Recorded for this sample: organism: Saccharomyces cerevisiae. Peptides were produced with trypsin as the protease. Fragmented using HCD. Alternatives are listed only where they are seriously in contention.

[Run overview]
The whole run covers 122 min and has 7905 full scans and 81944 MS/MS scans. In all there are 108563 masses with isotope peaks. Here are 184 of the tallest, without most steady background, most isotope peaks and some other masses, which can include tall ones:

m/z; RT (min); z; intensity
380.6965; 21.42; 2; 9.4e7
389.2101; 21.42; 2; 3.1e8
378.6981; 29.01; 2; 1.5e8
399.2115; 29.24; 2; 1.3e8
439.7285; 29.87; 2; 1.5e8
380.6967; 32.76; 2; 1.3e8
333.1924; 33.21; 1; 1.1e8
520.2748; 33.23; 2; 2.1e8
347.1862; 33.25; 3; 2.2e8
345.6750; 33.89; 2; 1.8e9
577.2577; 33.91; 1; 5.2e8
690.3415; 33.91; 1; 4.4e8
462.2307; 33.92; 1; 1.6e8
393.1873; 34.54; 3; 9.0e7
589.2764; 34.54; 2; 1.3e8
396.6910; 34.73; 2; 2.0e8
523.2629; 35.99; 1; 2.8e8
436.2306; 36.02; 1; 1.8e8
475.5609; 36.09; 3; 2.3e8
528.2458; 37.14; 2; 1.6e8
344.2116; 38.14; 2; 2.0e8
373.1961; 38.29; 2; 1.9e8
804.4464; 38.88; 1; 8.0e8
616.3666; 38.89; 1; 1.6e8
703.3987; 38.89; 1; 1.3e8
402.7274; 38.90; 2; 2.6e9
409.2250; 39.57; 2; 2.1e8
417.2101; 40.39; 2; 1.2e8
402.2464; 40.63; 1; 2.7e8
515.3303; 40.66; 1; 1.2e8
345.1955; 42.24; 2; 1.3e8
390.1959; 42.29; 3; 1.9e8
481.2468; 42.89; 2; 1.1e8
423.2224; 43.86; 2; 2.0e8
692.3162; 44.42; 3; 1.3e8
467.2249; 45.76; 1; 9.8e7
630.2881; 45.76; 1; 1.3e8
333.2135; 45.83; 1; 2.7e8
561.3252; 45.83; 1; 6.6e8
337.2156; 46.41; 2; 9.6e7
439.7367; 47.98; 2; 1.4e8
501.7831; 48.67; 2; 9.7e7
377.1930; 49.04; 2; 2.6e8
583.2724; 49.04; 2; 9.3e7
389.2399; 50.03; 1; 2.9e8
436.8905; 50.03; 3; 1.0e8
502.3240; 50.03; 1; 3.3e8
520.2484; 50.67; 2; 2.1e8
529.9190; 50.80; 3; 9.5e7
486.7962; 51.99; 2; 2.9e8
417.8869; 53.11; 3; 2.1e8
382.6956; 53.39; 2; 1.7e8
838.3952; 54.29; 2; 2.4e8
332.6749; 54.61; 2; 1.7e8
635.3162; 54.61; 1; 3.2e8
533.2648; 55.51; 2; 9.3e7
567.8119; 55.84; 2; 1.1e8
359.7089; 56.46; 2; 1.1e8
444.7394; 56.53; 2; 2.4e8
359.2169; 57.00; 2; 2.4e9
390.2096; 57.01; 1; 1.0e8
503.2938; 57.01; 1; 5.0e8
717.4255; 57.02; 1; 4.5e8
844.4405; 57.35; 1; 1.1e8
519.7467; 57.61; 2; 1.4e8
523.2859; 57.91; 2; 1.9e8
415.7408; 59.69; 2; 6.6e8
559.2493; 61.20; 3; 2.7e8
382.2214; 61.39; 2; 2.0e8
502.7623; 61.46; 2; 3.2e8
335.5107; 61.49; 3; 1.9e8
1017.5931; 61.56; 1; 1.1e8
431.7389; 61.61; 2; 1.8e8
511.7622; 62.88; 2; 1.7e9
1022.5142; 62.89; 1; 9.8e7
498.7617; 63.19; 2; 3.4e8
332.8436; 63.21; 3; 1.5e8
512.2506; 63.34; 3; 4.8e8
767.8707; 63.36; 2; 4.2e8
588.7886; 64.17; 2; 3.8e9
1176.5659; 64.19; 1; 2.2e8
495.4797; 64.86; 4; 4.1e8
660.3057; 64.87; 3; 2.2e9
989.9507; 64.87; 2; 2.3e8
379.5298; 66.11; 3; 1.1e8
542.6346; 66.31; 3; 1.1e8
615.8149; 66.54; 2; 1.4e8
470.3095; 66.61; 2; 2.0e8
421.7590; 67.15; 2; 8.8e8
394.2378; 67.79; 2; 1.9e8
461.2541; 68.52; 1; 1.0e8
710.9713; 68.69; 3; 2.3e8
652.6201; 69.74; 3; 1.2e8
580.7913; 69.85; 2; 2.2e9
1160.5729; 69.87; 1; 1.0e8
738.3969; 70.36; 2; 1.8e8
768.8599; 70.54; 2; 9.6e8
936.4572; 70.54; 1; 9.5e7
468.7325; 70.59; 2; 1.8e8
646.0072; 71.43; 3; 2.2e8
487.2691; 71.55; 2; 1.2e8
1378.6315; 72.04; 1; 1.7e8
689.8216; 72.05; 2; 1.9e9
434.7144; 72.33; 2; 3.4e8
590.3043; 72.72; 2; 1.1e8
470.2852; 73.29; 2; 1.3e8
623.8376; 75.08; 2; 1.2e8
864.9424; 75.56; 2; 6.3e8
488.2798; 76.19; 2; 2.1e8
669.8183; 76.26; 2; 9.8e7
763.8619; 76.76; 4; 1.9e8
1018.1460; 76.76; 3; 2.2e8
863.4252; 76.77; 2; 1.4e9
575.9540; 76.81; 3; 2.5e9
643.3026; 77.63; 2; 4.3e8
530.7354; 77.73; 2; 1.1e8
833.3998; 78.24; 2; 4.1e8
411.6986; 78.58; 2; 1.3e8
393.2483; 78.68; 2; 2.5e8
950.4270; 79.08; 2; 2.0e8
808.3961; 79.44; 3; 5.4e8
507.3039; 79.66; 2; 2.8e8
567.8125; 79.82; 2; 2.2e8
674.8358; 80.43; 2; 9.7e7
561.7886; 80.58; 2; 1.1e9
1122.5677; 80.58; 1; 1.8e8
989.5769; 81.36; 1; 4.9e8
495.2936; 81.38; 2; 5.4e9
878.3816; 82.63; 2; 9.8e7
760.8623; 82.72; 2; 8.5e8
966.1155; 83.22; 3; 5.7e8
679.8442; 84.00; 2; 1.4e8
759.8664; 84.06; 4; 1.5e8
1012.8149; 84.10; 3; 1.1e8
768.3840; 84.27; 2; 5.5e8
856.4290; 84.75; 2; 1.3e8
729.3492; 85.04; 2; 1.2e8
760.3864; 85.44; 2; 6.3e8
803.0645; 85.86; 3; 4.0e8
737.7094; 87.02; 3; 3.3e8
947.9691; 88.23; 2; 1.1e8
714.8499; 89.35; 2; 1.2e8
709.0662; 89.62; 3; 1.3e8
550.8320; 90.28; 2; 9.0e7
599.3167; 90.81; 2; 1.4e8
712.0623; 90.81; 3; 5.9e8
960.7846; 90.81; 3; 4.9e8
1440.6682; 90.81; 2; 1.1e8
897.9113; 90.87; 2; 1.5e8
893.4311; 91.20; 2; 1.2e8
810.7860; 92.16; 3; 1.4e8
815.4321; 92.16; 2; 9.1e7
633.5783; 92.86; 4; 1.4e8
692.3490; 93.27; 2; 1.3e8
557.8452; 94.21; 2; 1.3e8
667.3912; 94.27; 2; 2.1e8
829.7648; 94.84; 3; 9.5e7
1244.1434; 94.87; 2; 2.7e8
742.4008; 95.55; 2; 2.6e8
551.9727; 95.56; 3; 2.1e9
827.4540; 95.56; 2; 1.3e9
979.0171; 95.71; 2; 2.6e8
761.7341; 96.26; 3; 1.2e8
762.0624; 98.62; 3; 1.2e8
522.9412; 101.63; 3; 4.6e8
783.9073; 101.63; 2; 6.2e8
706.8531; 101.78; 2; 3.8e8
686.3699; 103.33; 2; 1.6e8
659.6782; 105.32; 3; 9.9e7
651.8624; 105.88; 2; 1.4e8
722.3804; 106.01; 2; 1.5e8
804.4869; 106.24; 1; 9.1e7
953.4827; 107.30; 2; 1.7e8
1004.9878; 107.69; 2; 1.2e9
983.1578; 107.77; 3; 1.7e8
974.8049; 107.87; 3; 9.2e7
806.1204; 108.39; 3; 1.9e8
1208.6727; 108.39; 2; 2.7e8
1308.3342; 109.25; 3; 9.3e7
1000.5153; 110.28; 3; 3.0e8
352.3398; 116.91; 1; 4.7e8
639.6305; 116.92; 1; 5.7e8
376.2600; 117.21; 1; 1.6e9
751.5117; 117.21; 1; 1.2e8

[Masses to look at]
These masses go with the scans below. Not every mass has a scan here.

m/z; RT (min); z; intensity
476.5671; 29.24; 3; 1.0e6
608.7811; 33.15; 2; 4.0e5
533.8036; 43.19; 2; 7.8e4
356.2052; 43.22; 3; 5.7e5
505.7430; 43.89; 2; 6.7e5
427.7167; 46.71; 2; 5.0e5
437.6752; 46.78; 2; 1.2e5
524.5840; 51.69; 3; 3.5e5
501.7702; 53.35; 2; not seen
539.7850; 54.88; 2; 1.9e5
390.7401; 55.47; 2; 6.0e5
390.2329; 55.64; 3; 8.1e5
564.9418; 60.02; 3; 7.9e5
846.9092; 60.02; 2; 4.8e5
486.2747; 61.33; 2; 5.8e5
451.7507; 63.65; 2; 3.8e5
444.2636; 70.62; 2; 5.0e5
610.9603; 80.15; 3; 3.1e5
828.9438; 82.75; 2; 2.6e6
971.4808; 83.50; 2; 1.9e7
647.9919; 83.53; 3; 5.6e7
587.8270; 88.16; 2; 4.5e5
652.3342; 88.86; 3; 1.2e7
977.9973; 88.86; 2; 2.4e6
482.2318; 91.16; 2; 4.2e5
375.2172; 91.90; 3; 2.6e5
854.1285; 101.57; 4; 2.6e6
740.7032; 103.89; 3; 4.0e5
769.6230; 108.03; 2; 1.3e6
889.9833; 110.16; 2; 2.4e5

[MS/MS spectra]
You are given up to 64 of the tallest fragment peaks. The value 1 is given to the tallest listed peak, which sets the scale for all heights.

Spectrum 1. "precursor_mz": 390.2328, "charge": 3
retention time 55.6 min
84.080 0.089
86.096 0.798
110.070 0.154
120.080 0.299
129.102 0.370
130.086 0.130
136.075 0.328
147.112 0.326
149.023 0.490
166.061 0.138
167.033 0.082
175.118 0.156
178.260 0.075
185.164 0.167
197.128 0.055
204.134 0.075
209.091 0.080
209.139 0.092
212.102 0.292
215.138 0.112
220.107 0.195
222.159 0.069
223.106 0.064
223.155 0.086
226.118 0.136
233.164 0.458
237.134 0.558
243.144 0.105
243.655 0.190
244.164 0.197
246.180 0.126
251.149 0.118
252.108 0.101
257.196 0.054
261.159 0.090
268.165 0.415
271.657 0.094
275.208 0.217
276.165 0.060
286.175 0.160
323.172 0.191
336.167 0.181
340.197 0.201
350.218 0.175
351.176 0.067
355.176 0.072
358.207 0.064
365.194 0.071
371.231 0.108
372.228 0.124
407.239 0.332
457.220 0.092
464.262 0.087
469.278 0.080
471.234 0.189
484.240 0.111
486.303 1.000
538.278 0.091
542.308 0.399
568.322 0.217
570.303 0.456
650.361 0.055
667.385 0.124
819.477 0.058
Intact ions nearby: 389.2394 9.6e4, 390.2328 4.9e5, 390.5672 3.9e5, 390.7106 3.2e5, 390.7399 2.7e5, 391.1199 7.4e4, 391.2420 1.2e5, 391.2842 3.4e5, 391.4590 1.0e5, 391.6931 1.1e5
Call: VHIGYIPNKK
Confidence: confident
Assignments: 84.080 -> Imm-K-NH3, 86.096 -> Imm-L/I, 110.070 -> Imm-H, 129.102 -> y1-H2O, 130.086 -> y1-NH3, 136.075 -> Imm-Y, 147.112 -> y1, 209.139 -> a2, 212.102 -> int. PN, 223.155 -> int. HI-CO, 237.134 -> b2, 243.144 -> int. NK, 243.655 -> y4 2+, 251.149 -> int. HI, 257.196 -> y2-H2O, 275.208 -> y2, 340.197 -> int. PNK, 350.218 -> b3, 372.228 -> y3-NH3, 407.239 -> b4, 469.278 -> y4-NH3, 471.234 -> int. HIGY, 486.303 -> y4, 542.308 -> a5, 570.303 -> b5, 819.477 -> y7

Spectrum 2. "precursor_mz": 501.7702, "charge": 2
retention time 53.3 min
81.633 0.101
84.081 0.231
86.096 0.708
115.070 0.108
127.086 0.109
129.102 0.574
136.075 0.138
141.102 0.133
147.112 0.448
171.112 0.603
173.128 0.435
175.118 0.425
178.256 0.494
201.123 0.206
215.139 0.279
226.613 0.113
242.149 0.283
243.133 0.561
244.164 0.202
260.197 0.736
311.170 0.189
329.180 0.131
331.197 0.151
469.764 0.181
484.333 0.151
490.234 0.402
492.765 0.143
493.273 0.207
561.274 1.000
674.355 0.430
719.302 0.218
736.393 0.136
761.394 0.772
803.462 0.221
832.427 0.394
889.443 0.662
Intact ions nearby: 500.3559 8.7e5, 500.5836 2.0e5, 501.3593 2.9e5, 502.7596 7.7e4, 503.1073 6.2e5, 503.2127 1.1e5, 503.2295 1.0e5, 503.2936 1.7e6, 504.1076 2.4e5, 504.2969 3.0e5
Call: LGASLANSNR
Confidence: confident
Assignments: 86.096 -> Imm-L/I, 171.112 -> b2, 173.128 -> int. SL-CO, 175.118 -> y1, 201.123 -> int. SL, 242.149 -> b3, 311.170 -> b4-H2O, 329.180 -> b4, 490.234 -> y4, 492.765 -> p-H2O 2+, 561.274 -> y5, 674.355 -> y6, 761.394 -> y7, 832.427 -> y8, 889.443 -> y9

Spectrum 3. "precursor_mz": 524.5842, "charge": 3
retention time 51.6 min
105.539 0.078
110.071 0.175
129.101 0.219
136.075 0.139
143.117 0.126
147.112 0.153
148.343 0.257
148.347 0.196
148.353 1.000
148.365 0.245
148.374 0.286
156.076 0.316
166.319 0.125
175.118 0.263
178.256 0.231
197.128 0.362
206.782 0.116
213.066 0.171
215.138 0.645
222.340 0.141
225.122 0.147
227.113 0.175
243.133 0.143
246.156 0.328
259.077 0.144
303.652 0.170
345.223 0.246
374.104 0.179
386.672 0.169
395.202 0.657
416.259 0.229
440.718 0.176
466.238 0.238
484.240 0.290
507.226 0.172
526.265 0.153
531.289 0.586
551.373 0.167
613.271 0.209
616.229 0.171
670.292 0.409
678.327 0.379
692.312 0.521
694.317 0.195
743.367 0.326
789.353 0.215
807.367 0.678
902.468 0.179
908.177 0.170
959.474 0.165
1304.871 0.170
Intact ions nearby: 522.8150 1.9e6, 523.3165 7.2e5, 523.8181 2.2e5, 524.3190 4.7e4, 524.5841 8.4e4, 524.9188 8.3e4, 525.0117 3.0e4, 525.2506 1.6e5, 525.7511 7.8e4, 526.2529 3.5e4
Call: ANSGHPGAPLGM[Oxidation]APAAH
Confidence: confident
Assignments: 110.071 -> Imm-H, 156.076 -> y1, 227.113 -> y2, 386.672 -> b9-NH3 2+, 395.202 -> y4, 440.718 -> y9 2+, 466.238 -> y5, 613.271 -> y6, 670.292 -> y7, 692.312 -> b8, 789.353 -> b9, 959.474 -> b11

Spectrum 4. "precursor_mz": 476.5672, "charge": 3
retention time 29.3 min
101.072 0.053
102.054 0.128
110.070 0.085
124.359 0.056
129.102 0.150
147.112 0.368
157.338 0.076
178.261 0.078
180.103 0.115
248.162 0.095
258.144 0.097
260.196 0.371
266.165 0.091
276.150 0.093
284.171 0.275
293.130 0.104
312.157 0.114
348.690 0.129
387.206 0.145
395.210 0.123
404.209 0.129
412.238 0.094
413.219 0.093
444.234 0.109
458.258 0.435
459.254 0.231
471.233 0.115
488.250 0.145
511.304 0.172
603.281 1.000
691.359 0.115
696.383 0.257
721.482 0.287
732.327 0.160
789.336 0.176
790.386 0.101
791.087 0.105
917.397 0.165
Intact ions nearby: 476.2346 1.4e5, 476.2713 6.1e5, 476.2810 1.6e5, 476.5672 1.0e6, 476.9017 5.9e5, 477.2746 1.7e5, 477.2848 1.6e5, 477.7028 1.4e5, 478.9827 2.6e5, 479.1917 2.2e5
Call: RETTDEGQVQHK
Confidence: confident
Assignments: 101.072 -> Imm-Q, 102.054 -> Imm-E, 110.070 -> Imm-H, 129.102 -> y1-H2O, 147.112 -> y1, 266.165 -> y2-H2O, 284.171 -> y2, 293.130 -> b5-H2O 2+, 348.690 -> y6 2+, 387.206 -> b3, 395.210 -> y3-NH3, 404.209 -> y7-H2O 2+, 412.238 -> y3, 413.219 -> y7 2+, 488.250 -> b4, 511.304 -> y4, 603.281 -> b5, 696.383 -> y6, 732.327 -> b6, 789.336 -> b7, 917.397 -> b8

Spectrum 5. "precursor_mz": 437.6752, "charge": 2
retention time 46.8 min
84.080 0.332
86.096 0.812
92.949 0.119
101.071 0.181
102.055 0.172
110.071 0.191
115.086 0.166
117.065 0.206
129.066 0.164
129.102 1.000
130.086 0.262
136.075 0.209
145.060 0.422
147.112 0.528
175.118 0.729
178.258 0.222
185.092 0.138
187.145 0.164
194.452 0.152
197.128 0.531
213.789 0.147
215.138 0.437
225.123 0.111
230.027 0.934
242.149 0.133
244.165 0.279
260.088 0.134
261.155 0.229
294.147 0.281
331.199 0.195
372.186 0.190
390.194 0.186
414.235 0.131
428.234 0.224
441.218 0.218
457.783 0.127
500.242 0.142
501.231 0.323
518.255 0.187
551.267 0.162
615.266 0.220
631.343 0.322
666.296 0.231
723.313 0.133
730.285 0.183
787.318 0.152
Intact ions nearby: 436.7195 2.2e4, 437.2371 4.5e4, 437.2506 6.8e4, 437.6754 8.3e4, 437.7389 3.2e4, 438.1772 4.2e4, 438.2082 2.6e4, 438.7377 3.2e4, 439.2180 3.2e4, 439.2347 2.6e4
Call: SGDC[+71.0371]FM[+15.9949]K
Confidence: probable
Assignments: 84.080 -> Imm-K-NH3, 117.065 -> a2, 129.102 -> y1-H2O, 130.086 -> y1-NH3, 145.060 -> b2, 147.112 -> y1, 260.088 -> b3, 294.147 -> y2, 441.218 -> y3, 551.267 -> y4-CH4SO, 615.266 -> y4, 666.296 -> y5-CH4SO, 723.313 -> y6-CH4SO, 730.285 -> y5, 787.318 -> y6

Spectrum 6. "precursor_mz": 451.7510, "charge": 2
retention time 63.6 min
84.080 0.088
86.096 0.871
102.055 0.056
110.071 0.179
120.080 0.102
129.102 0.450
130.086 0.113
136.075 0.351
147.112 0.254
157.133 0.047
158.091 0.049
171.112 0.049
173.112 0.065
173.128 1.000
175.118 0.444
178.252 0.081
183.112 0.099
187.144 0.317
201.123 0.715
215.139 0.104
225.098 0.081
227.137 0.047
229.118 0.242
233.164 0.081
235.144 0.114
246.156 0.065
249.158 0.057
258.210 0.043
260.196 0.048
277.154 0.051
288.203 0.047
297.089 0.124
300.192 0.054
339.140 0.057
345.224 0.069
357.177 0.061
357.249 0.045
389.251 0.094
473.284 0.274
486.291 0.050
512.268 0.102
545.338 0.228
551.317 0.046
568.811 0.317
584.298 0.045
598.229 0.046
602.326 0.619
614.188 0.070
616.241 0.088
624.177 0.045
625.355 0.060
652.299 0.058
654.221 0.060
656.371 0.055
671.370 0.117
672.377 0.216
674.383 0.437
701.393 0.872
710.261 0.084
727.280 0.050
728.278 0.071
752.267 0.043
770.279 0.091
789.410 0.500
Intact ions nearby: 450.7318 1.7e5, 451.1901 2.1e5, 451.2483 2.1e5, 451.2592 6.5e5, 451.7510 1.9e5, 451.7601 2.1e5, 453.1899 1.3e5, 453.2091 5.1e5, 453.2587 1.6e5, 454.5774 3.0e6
Call: IDEGVTLR
Confidence: confident
Assignments: 86.096 -> Imm-L/I, 102.055 -> Imm-E, 158.091 -> y1-NH3, 175.118 -> y1, 201.123 -> a2, 229.118 -> b2, 288.203 -> y2, 389.251 -> y3, 545.338 -> y5, 656.371 -> y6-H2O, 674.383 -> y6, 789.410 -> y7

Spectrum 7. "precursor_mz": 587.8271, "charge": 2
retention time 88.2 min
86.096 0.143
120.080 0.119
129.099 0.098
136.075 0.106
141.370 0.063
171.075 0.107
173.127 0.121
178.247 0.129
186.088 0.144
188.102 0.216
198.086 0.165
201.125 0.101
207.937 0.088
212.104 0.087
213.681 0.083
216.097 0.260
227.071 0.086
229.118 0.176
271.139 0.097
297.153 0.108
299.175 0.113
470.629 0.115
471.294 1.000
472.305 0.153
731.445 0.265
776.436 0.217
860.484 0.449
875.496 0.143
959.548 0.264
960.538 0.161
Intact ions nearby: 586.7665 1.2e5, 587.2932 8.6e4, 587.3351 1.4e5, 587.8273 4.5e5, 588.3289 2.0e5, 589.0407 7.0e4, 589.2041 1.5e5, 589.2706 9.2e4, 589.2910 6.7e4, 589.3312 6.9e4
Call: NTVEFIPNLK
Confidence: probable
Assignments: 86.096 -> Imm-L/I, 120.080 -> Imm-F, 188.102 -> a2, 198.086 -> b2-H2O, 212.104 -> int. PN, 216.097 -> b2, 229.118 -> int. VE, 297.153 -> b3-H2O, 471.294 -> y4, 731.445 -> y6, 860.484 -> y7, 959.548 -> y8

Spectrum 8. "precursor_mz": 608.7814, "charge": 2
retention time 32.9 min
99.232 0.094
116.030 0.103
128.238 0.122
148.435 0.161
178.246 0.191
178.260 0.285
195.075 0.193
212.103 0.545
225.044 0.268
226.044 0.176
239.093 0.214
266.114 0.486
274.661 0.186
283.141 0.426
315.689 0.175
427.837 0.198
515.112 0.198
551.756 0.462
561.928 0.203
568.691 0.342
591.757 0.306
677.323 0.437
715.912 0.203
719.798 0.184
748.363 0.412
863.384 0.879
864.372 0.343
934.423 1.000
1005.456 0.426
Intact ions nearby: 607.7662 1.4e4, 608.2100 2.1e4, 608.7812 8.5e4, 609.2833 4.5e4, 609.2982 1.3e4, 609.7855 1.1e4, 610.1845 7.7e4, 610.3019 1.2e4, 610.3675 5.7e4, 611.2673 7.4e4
Call: NPAADAGSNNASK
Confidence: confident
Assignments: 195.075 -> b2-NH3, 212.103 -> b2, 266.114 -> b3-NH3, 283.141 -> b3, 551.756 -> y12 2+, 677.323 -> y7, 748.363 -> y8, 863.384 -> y9, 934.423 -> y10, 1005.456 -> y11

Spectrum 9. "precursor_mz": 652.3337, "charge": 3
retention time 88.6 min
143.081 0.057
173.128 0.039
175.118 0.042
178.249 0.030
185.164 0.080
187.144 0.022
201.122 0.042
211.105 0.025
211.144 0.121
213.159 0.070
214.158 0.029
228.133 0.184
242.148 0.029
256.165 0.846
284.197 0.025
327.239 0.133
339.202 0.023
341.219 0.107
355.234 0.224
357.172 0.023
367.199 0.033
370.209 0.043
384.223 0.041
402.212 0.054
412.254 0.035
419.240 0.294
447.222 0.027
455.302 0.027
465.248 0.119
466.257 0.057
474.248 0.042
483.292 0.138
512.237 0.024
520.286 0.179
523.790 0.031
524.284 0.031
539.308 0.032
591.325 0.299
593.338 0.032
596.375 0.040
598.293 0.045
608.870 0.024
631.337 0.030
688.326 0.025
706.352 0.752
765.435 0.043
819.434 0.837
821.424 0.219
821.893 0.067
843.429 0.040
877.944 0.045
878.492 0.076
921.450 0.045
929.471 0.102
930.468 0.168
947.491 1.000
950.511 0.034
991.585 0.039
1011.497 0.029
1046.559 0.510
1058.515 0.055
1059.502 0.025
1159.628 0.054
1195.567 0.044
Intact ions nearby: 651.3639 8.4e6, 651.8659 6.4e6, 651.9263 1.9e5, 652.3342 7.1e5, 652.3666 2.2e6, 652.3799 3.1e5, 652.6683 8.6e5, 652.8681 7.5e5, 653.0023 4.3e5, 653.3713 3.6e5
Call: ISIFEAVHGSAPDIAGQDK
Confidence: probable
Assignments: 173.128 -> a2, 201.122 -> b2, 447.222 -> y4, 598.293 -> y12 2+, 631.337 -> y6, 843.429 -> y8, 877.944 -> y17 2+, 921.450 -> y18 2+, 1058.515 -> y11, 1195.567 -> y12

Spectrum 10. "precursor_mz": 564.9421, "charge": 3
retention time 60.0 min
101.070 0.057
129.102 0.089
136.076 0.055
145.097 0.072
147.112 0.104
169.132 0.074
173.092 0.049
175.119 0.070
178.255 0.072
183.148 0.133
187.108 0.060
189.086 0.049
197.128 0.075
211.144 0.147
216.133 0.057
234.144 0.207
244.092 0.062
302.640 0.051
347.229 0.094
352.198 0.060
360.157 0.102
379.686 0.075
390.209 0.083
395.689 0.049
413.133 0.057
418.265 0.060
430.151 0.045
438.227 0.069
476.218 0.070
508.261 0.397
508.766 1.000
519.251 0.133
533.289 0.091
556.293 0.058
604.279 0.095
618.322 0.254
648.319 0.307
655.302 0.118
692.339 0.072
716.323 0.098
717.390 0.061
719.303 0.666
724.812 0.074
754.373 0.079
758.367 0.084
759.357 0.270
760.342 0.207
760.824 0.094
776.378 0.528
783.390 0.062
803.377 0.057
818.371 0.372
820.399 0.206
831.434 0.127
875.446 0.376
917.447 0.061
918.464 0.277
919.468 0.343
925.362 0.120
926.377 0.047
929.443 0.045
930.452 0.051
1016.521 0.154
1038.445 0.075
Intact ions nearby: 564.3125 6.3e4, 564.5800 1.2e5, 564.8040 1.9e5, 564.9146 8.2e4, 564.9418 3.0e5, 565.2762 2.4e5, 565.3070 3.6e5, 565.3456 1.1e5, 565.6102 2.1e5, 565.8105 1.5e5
Call: KM[Oxidation]EAQDVVQDDALSK
Confidence: confident
Assignments: 101.070 -> Imm-Q, 129.102 -> y1-H2O, 147.112 -> y1, 216.133 -> y2-H2O, 234.144 -> y2, 244.092 -> int. QD, 302.640 -> b5 2+, 347.229 -> y3, 360.157 -> b6 2+, 379.686 -> y7-H2O 2+, 418.265 -> y4, 438.227 -> y8 2+, 476.218 -> b4, 533.289 -> y5, 604.279 -> b5, 648.319 -> y6, 655.302 -> b6-CH4SO, 719.303 -> b6, 754.373 -> b7-CH4SO, 758.367 -> y7-H2O, 759.357 -> y7-NH3, 776.378 -> y7, 818.371 -> b7, 875.446 -> y8, 917.447 -> b8
Likely also present: IPVQETDISK, charge 2, m/z 565.31; its peaks: 211.144 -> b2, 783.390 -> b7, 820.399 -> y7, 919.468 -> y8, 1016.521 -> y9

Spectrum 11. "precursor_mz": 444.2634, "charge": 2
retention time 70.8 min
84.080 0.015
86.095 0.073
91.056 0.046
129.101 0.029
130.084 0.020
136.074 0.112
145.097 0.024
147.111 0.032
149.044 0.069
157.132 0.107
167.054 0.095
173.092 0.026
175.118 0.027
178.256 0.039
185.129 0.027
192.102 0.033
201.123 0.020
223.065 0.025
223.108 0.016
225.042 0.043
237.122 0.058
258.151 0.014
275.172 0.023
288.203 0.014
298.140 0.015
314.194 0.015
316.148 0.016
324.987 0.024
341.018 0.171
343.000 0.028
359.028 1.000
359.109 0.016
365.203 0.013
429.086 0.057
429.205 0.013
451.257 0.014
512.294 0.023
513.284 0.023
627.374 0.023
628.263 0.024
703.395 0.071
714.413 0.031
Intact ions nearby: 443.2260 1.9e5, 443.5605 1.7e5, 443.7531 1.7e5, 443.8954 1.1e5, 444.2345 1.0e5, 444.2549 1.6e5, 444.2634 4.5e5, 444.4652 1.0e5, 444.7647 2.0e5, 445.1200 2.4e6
Call: unknown

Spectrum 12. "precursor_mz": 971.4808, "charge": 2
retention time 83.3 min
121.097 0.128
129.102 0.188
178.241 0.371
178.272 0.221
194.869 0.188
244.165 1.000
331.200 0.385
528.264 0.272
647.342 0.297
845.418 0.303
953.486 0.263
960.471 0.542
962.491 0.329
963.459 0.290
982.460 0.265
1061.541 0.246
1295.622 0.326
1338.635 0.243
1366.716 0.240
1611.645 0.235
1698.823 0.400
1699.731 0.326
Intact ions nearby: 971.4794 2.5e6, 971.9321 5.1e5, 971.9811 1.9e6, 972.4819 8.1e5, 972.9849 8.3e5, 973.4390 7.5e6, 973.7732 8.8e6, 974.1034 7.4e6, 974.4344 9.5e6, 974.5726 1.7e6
Call: REEIFGLDTYAAGSTSPK
Confidence: probable
Assignments: 129.102 -> y1-H2O, 244.165 -> y2, 331.200 -> y3, 647.342 -> y7, 960.471 -> b8, 962.491 -> p-H2O 2+, 1061.541 -> b9, 1295.622 -> b11, 1698.823 -> b16

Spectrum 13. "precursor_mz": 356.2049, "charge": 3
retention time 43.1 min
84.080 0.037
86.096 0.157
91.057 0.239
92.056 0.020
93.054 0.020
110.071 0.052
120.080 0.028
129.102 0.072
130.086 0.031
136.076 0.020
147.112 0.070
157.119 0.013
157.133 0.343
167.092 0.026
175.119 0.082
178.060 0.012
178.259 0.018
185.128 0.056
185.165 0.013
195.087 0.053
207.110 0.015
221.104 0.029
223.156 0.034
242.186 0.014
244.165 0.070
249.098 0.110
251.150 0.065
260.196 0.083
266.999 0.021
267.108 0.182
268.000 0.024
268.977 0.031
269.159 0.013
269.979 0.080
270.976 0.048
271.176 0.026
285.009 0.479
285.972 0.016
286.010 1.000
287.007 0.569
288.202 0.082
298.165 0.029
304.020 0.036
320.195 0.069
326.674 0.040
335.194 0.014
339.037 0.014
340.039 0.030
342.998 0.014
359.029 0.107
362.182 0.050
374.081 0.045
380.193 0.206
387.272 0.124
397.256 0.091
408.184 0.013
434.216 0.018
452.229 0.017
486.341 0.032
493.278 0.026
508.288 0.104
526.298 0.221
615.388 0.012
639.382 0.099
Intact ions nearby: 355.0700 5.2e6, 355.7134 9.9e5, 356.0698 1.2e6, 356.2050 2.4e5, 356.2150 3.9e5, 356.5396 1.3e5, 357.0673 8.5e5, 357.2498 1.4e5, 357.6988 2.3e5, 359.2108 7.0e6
Call: GHKEEVVIR
Confidence: probable
Assignments: 84.080 -> Imm-K-NH3, 86.096 -> Imm-L/I, 110.071 -> Imm-H, 167.092 -> a2, 175.119 -> y1, 195.087 -> b2, 271.176 -> y2-NH3, 288.202 -> y2, 387.272 -> y3, 434.216 -> b4-H2O, 452.229 -> b4, 486.341 -> y4, 615.388 -> y5

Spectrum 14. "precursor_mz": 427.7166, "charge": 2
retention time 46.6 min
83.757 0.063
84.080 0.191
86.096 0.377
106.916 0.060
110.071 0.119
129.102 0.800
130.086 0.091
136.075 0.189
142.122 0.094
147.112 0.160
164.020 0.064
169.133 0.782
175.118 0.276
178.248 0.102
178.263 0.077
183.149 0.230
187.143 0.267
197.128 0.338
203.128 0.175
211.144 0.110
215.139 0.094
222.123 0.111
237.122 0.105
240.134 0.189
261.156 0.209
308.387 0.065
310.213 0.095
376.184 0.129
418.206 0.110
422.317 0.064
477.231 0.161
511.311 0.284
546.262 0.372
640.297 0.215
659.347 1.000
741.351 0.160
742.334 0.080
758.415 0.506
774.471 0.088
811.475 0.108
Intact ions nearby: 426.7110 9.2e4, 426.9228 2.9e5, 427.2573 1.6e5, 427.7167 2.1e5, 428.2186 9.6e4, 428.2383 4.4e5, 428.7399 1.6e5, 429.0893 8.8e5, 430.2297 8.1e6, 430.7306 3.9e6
Call: LTYTDNK
Confidence: confident
Assignments: 84.080 -> Imm-K-NH3, 86.096 -> Imm-L/I, 129.102 -> y1-H2O, 130.086 -> y1-NH3, 136.075 -> Imm-Y, 147.112 -> y1, 187.143 -> a2, 197.128 -> b2-H2O, 215.139 -> b2, 261.156 -> y2, 376.184 -> y3, 477.231 -> y4, 640.297 -> y5, 741.351 -> y6

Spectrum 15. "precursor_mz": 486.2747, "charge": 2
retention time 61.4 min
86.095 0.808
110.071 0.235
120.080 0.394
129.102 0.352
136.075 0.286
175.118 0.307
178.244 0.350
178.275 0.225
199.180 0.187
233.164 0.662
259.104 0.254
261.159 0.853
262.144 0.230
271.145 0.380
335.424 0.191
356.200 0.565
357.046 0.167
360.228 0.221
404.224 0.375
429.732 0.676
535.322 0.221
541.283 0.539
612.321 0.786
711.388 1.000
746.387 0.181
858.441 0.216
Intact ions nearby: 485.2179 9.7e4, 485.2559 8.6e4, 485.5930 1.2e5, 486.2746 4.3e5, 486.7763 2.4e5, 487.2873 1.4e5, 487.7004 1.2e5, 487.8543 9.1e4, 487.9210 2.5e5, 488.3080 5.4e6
Call: IFVAHTAGR
Confidence: confident
Assignments: 86.095 -> Imm-L/I, 110.071 -> Imm-H, 120.080 -> Imm-F, 175.118 -> y1, 233.164 -> a2, 261.159 -> b2, 271.145 -> y5 2+, 356.200 -> y7 2+, 360.228 -> b3, 404.224 -> y4, 429.732 -> y8 2+, 541.283 -> y5, 612.321 -> y6, 711.388 -> y7

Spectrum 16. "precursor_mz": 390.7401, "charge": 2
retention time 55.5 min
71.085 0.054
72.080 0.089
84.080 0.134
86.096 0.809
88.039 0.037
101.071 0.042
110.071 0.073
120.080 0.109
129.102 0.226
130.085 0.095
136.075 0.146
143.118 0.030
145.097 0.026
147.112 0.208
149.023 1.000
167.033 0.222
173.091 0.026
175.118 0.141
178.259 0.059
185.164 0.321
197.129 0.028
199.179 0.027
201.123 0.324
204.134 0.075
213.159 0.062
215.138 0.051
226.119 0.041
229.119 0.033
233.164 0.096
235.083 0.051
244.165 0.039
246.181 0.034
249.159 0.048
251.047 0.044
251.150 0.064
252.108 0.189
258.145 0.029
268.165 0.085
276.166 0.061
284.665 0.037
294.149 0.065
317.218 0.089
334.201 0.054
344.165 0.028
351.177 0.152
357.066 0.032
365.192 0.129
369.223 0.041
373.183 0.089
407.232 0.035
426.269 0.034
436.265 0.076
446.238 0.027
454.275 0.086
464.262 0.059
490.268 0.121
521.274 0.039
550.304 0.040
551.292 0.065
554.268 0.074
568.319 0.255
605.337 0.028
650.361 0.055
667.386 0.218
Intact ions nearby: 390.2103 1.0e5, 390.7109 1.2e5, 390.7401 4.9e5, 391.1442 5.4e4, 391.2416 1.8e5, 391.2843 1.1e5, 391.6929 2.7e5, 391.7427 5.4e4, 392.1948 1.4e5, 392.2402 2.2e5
Call: IVNHLGK
Confidence: confident
Assignments: 72.080 -> Imm-V, 84.080 -> Imm-K-NH3, 86.096 -> Imm-L/I, 110.071 -> Imm-H, 129.102 -> y1-H2O, 130.085 -> y1-NH3, 147.112 -> y1, 185.164 -> a2, 204.134 -> y2, 213.159 -> b2, 284.665 -> y5 2+, 317.218 -> y3, 334.201 -> y6 2+, 351.177 -> int. VNH, 365.192 -> int. NHL, 436.265 -> y4-H2O, 454.275 -> y4, 464.262 -> b4, 551.292 -> y5-NH3, 568.319 -> y5, 650.361 -> y6-NH3, 667.386 -> y6

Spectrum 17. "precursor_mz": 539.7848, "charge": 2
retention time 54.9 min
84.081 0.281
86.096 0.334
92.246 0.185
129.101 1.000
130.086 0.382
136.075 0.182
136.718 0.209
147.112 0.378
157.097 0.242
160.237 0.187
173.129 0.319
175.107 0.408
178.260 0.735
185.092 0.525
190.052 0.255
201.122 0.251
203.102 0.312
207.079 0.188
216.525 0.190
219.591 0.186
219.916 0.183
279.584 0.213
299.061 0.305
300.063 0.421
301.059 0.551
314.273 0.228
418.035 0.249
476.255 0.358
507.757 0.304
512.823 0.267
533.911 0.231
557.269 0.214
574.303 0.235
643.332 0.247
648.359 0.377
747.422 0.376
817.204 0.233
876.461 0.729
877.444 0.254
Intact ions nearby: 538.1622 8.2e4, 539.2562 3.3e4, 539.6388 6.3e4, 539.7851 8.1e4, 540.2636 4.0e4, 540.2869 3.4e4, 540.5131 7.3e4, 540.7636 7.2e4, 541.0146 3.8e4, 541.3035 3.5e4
Call: TTEVVSEVSK
Confidence: probable
Assignments: 84.081 -> Imm-K-NH3, 129.101 -> y1-H2O, 130.086 -> y1-NH3, 147.112 -> y1, 175.107 -> a2, 185.092 -> b2-H2O, 203.102 -> b2, 648.359 -> y6, 747.422 -> y7, 876.461 -> y8

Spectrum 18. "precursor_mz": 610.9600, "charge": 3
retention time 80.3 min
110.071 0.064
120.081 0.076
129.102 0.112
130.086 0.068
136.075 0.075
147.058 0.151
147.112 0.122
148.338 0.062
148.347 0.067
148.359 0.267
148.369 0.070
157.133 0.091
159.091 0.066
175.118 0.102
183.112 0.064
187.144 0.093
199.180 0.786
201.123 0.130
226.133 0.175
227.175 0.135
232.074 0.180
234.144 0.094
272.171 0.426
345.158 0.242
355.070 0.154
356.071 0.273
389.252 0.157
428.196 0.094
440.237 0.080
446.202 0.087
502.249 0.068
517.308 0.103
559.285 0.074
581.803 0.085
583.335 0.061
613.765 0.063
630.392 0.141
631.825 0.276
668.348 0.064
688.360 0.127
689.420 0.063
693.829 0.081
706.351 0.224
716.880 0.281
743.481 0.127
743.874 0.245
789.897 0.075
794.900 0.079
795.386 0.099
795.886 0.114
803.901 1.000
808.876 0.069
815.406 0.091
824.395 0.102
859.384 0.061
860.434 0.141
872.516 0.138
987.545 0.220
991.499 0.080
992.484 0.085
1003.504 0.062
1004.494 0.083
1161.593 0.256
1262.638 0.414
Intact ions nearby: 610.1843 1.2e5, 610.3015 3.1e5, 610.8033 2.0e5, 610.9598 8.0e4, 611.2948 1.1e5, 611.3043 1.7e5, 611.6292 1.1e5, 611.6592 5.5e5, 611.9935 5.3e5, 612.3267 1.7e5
Call: LTTEYGYSTFIDHQR
Confidence: probable
Assignments: 110.071 -> Imm-H, 120.081 -> Imm-F, 136.075 -> Imm-Y, 175.118 -> y1, 187.144 -> a2, 440.237 -> y3, 502.249 -> y8 2+, 668.348 -> y5, 693.829 -> y11 2+, 808.876 -> y13 2+, 815.406 -> y6, 859.384 -> y14 2+, 1003.504 -> y8

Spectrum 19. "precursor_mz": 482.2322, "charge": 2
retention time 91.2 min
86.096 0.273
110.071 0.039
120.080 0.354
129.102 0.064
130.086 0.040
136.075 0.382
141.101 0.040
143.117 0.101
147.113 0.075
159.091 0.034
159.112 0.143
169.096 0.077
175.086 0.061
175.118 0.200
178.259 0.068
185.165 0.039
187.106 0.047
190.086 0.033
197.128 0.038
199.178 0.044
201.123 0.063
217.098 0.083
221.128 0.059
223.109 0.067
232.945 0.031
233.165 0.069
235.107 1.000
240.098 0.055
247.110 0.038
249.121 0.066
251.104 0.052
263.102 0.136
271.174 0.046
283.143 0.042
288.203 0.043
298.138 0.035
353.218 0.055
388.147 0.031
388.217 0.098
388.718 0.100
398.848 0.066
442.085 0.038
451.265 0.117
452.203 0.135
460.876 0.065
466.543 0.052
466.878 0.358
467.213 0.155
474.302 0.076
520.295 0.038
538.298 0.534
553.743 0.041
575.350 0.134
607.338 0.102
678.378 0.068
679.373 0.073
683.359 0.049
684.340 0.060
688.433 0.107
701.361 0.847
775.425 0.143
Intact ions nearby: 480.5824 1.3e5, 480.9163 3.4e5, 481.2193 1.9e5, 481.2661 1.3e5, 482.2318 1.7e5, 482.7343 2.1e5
Call: DFYSYLR
Confidence: confident
Assignments: 86.096 -> Imm-L/I, 120.080 -> Imm-F, 136.075 -> Imm-Y, 175.118 -> y1, 223.109 -> int. YS-CO, 235.107 -> a2, 251.104 -> int. YS, 263.102 -> b2, 271.174 -> y2-NH3, 288.203 -> y2, 451.265 -> y3, 538.298 -> y4, 684.340 -> y5-NH3, 701.361 -> y5

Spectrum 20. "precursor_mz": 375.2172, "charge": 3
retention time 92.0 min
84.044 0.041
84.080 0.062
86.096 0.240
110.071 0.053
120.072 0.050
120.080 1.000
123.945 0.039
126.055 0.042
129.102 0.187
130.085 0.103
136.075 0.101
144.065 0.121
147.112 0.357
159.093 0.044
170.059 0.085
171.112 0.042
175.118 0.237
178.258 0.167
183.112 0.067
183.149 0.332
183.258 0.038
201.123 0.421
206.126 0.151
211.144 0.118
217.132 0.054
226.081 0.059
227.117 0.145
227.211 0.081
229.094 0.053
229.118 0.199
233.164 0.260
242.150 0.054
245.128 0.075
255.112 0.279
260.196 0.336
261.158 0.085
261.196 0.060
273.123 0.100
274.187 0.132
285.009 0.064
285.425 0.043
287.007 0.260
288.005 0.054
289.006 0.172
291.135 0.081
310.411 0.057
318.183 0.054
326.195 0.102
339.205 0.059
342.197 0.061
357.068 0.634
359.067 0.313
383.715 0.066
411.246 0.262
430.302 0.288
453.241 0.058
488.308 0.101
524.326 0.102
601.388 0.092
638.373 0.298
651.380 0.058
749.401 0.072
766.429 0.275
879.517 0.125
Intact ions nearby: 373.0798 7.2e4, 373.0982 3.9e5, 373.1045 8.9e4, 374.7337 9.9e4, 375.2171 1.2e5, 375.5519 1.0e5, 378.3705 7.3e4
Call: FPLQNIHVR
Confidence: confident
Assignments: 84.044 -> Imm-Q-NH3, 86.096 -> Imm-L/I, 110.071 -> Imm-H, 120.080 -> Imm-F, 175.118 -> y1, 206.126 -> y3 2+, 217.132 -> a2, 227.117 -> b2-H2O, 245.128 -> b2, 274.187 -> y2, 326.195 -> y8 3+, 339.205 -> int. PLQ, 383.715 -> y6 2+, 411.246 -> y3, 453.241 -> int. PLQN, 524.326 -> y4, 638.373 -> y5, 749.401 -> y6-NH3, 766.429 -> y6, 879.517 -> y7

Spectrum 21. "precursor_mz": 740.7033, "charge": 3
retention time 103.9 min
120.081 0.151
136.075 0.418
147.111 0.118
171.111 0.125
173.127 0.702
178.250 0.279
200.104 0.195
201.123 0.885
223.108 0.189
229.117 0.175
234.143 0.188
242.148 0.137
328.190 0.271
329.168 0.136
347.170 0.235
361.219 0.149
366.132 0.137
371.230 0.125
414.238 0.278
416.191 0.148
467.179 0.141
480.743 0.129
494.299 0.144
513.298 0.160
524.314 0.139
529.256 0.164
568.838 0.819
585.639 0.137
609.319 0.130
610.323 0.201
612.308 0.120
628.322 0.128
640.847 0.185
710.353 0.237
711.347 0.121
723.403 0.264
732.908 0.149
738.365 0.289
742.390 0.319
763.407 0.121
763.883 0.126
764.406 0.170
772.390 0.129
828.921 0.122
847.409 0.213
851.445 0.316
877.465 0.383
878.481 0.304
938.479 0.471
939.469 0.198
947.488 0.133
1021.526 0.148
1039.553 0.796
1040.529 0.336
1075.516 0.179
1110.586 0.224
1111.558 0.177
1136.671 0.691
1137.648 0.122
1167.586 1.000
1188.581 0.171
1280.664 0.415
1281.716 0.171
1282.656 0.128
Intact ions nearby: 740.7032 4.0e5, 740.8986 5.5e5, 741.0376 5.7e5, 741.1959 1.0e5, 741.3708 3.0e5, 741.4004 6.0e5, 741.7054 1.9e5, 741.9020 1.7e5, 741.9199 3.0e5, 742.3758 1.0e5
Call: YSDTPIQNLLDIHAYDSVR
Confidence: confident
Assignments: 136.075 -> Imm-Y, 223.108 -> a2, 347.170 -> y6-NH3 2+, 361.219 -> y3, 366.132 -> b3, 467.179 -> b4, 480.743 -> y8 2+, 529.256 -> y9-H2O 2+, 710.353 -> y6, 763.407 -> y13-H2O 2+, 763.883 -> y13-NH3 2+, 772.390 -> y13 2+, 847.409 -> y7, 877.465 -> y15 2+, 1075.516 -> y9, 1188.581 -> y10

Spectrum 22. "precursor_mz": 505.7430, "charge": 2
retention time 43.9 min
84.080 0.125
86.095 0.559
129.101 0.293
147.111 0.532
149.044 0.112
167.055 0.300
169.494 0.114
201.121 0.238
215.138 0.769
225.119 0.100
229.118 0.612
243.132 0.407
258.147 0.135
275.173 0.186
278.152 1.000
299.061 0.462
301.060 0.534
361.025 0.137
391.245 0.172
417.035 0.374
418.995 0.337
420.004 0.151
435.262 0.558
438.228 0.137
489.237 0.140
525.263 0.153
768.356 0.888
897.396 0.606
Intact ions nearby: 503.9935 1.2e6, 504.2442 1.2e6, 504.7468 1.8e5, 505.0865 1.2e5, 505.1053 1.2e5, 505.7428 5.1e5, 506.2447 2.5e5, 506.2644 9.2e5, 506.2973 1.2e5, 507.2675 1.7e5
Call: LEDQSYQK
Confidence: confident
Assignments: 84.080 -> Imm-K-NH3, 86.095 -> Imm-L/I, 129.101 -> y1-H2O, 147.111 -> y1, 215.138 -> a2, 225.119 -> b2-H2O, 243.132 -> b2, 258.147 -> y2-NH3, 275.173 -> y2, 438.228 -> y3, 525.263 -> y4, 768.356 -> y6, 897.396 -> y7

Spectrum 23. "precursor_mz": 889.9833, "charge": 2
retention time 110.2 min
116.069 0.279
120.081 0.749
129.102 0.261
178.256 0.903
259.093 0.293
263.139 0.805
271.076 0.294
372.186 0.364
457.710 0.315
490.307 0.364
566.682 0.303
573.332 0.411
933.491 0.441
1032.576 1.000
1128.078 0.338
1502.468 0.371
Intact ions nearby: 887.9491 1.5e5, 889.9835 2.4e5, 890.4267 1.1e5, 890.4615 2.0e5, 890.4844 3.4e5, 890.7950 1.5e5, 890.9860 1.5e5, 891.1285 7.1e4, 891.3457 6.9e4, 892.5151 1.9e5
Call: KYVVSNLEVLEELFP
Confidence: probable
Assignments: 116.069 -> y1, 120.081 -> Imm-F, 259.093 -> int. EE, 263.139 -> y2, 490.307 -> b4, 573.332 -> b10 2+, 933.491 -> b8, 1032.576 -> b9

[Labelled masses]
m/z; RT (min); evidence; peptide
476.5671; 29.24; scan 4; RETTDEGQVQHK
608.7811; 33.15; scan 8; NPAADAGSNNASK
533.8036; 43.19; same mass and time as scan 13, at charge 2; GHKEEVVIR
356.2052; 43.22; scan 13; GHKEEVVIR
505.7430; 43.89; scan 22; LEDQSYQK
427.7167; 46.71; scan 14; LTYTDNK
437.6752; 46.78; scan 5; SGDC[+71.0371]FM[+15.9949]K
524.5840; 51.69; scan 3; ANSGHPGAPLGM[Oxidation]APAAH
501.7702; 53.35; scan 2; LGASLANSNR
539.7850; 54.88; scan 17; TTEVVSEVSK
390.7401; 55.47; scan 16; IVNHLGK
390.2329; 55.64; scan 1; VHIGYIPNKK
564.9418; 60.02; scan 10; KM[Oxidation]EAQDVVQDDALSK
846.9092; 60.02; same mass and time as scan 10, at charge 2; KM[Oxidation]EAQDVVQDDALSK
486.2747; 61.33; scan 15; IFVAHTAGR
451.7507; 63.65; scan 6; IDEGVTLR
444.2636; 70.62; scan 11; unlabelled
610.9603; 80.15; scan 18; LTTEYGYSTFIDHQR
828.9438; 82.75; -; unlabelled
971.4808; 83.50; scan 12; REEIFGLDTYAAGSTSPK
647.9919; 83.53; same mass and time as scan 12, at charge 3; REEIFGLDTYAAGSTSPK
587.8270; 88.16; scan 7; NTVEFIPNLK
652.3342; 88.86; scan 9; ISIFEAVHGSAPDIAGQDK
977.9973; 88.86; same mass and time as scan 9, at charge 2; ISIFEAVHGSAPDIAGQDK
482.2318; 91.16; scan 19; DFYSYLR
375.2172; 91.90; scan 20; FPLQNIHVR
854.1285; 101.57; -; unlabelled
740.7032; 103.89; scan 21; YSDTPIQNLLDIHAYDSVR
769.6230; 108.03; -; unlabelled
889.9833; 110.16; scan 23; KYVVSNLEVLEELFP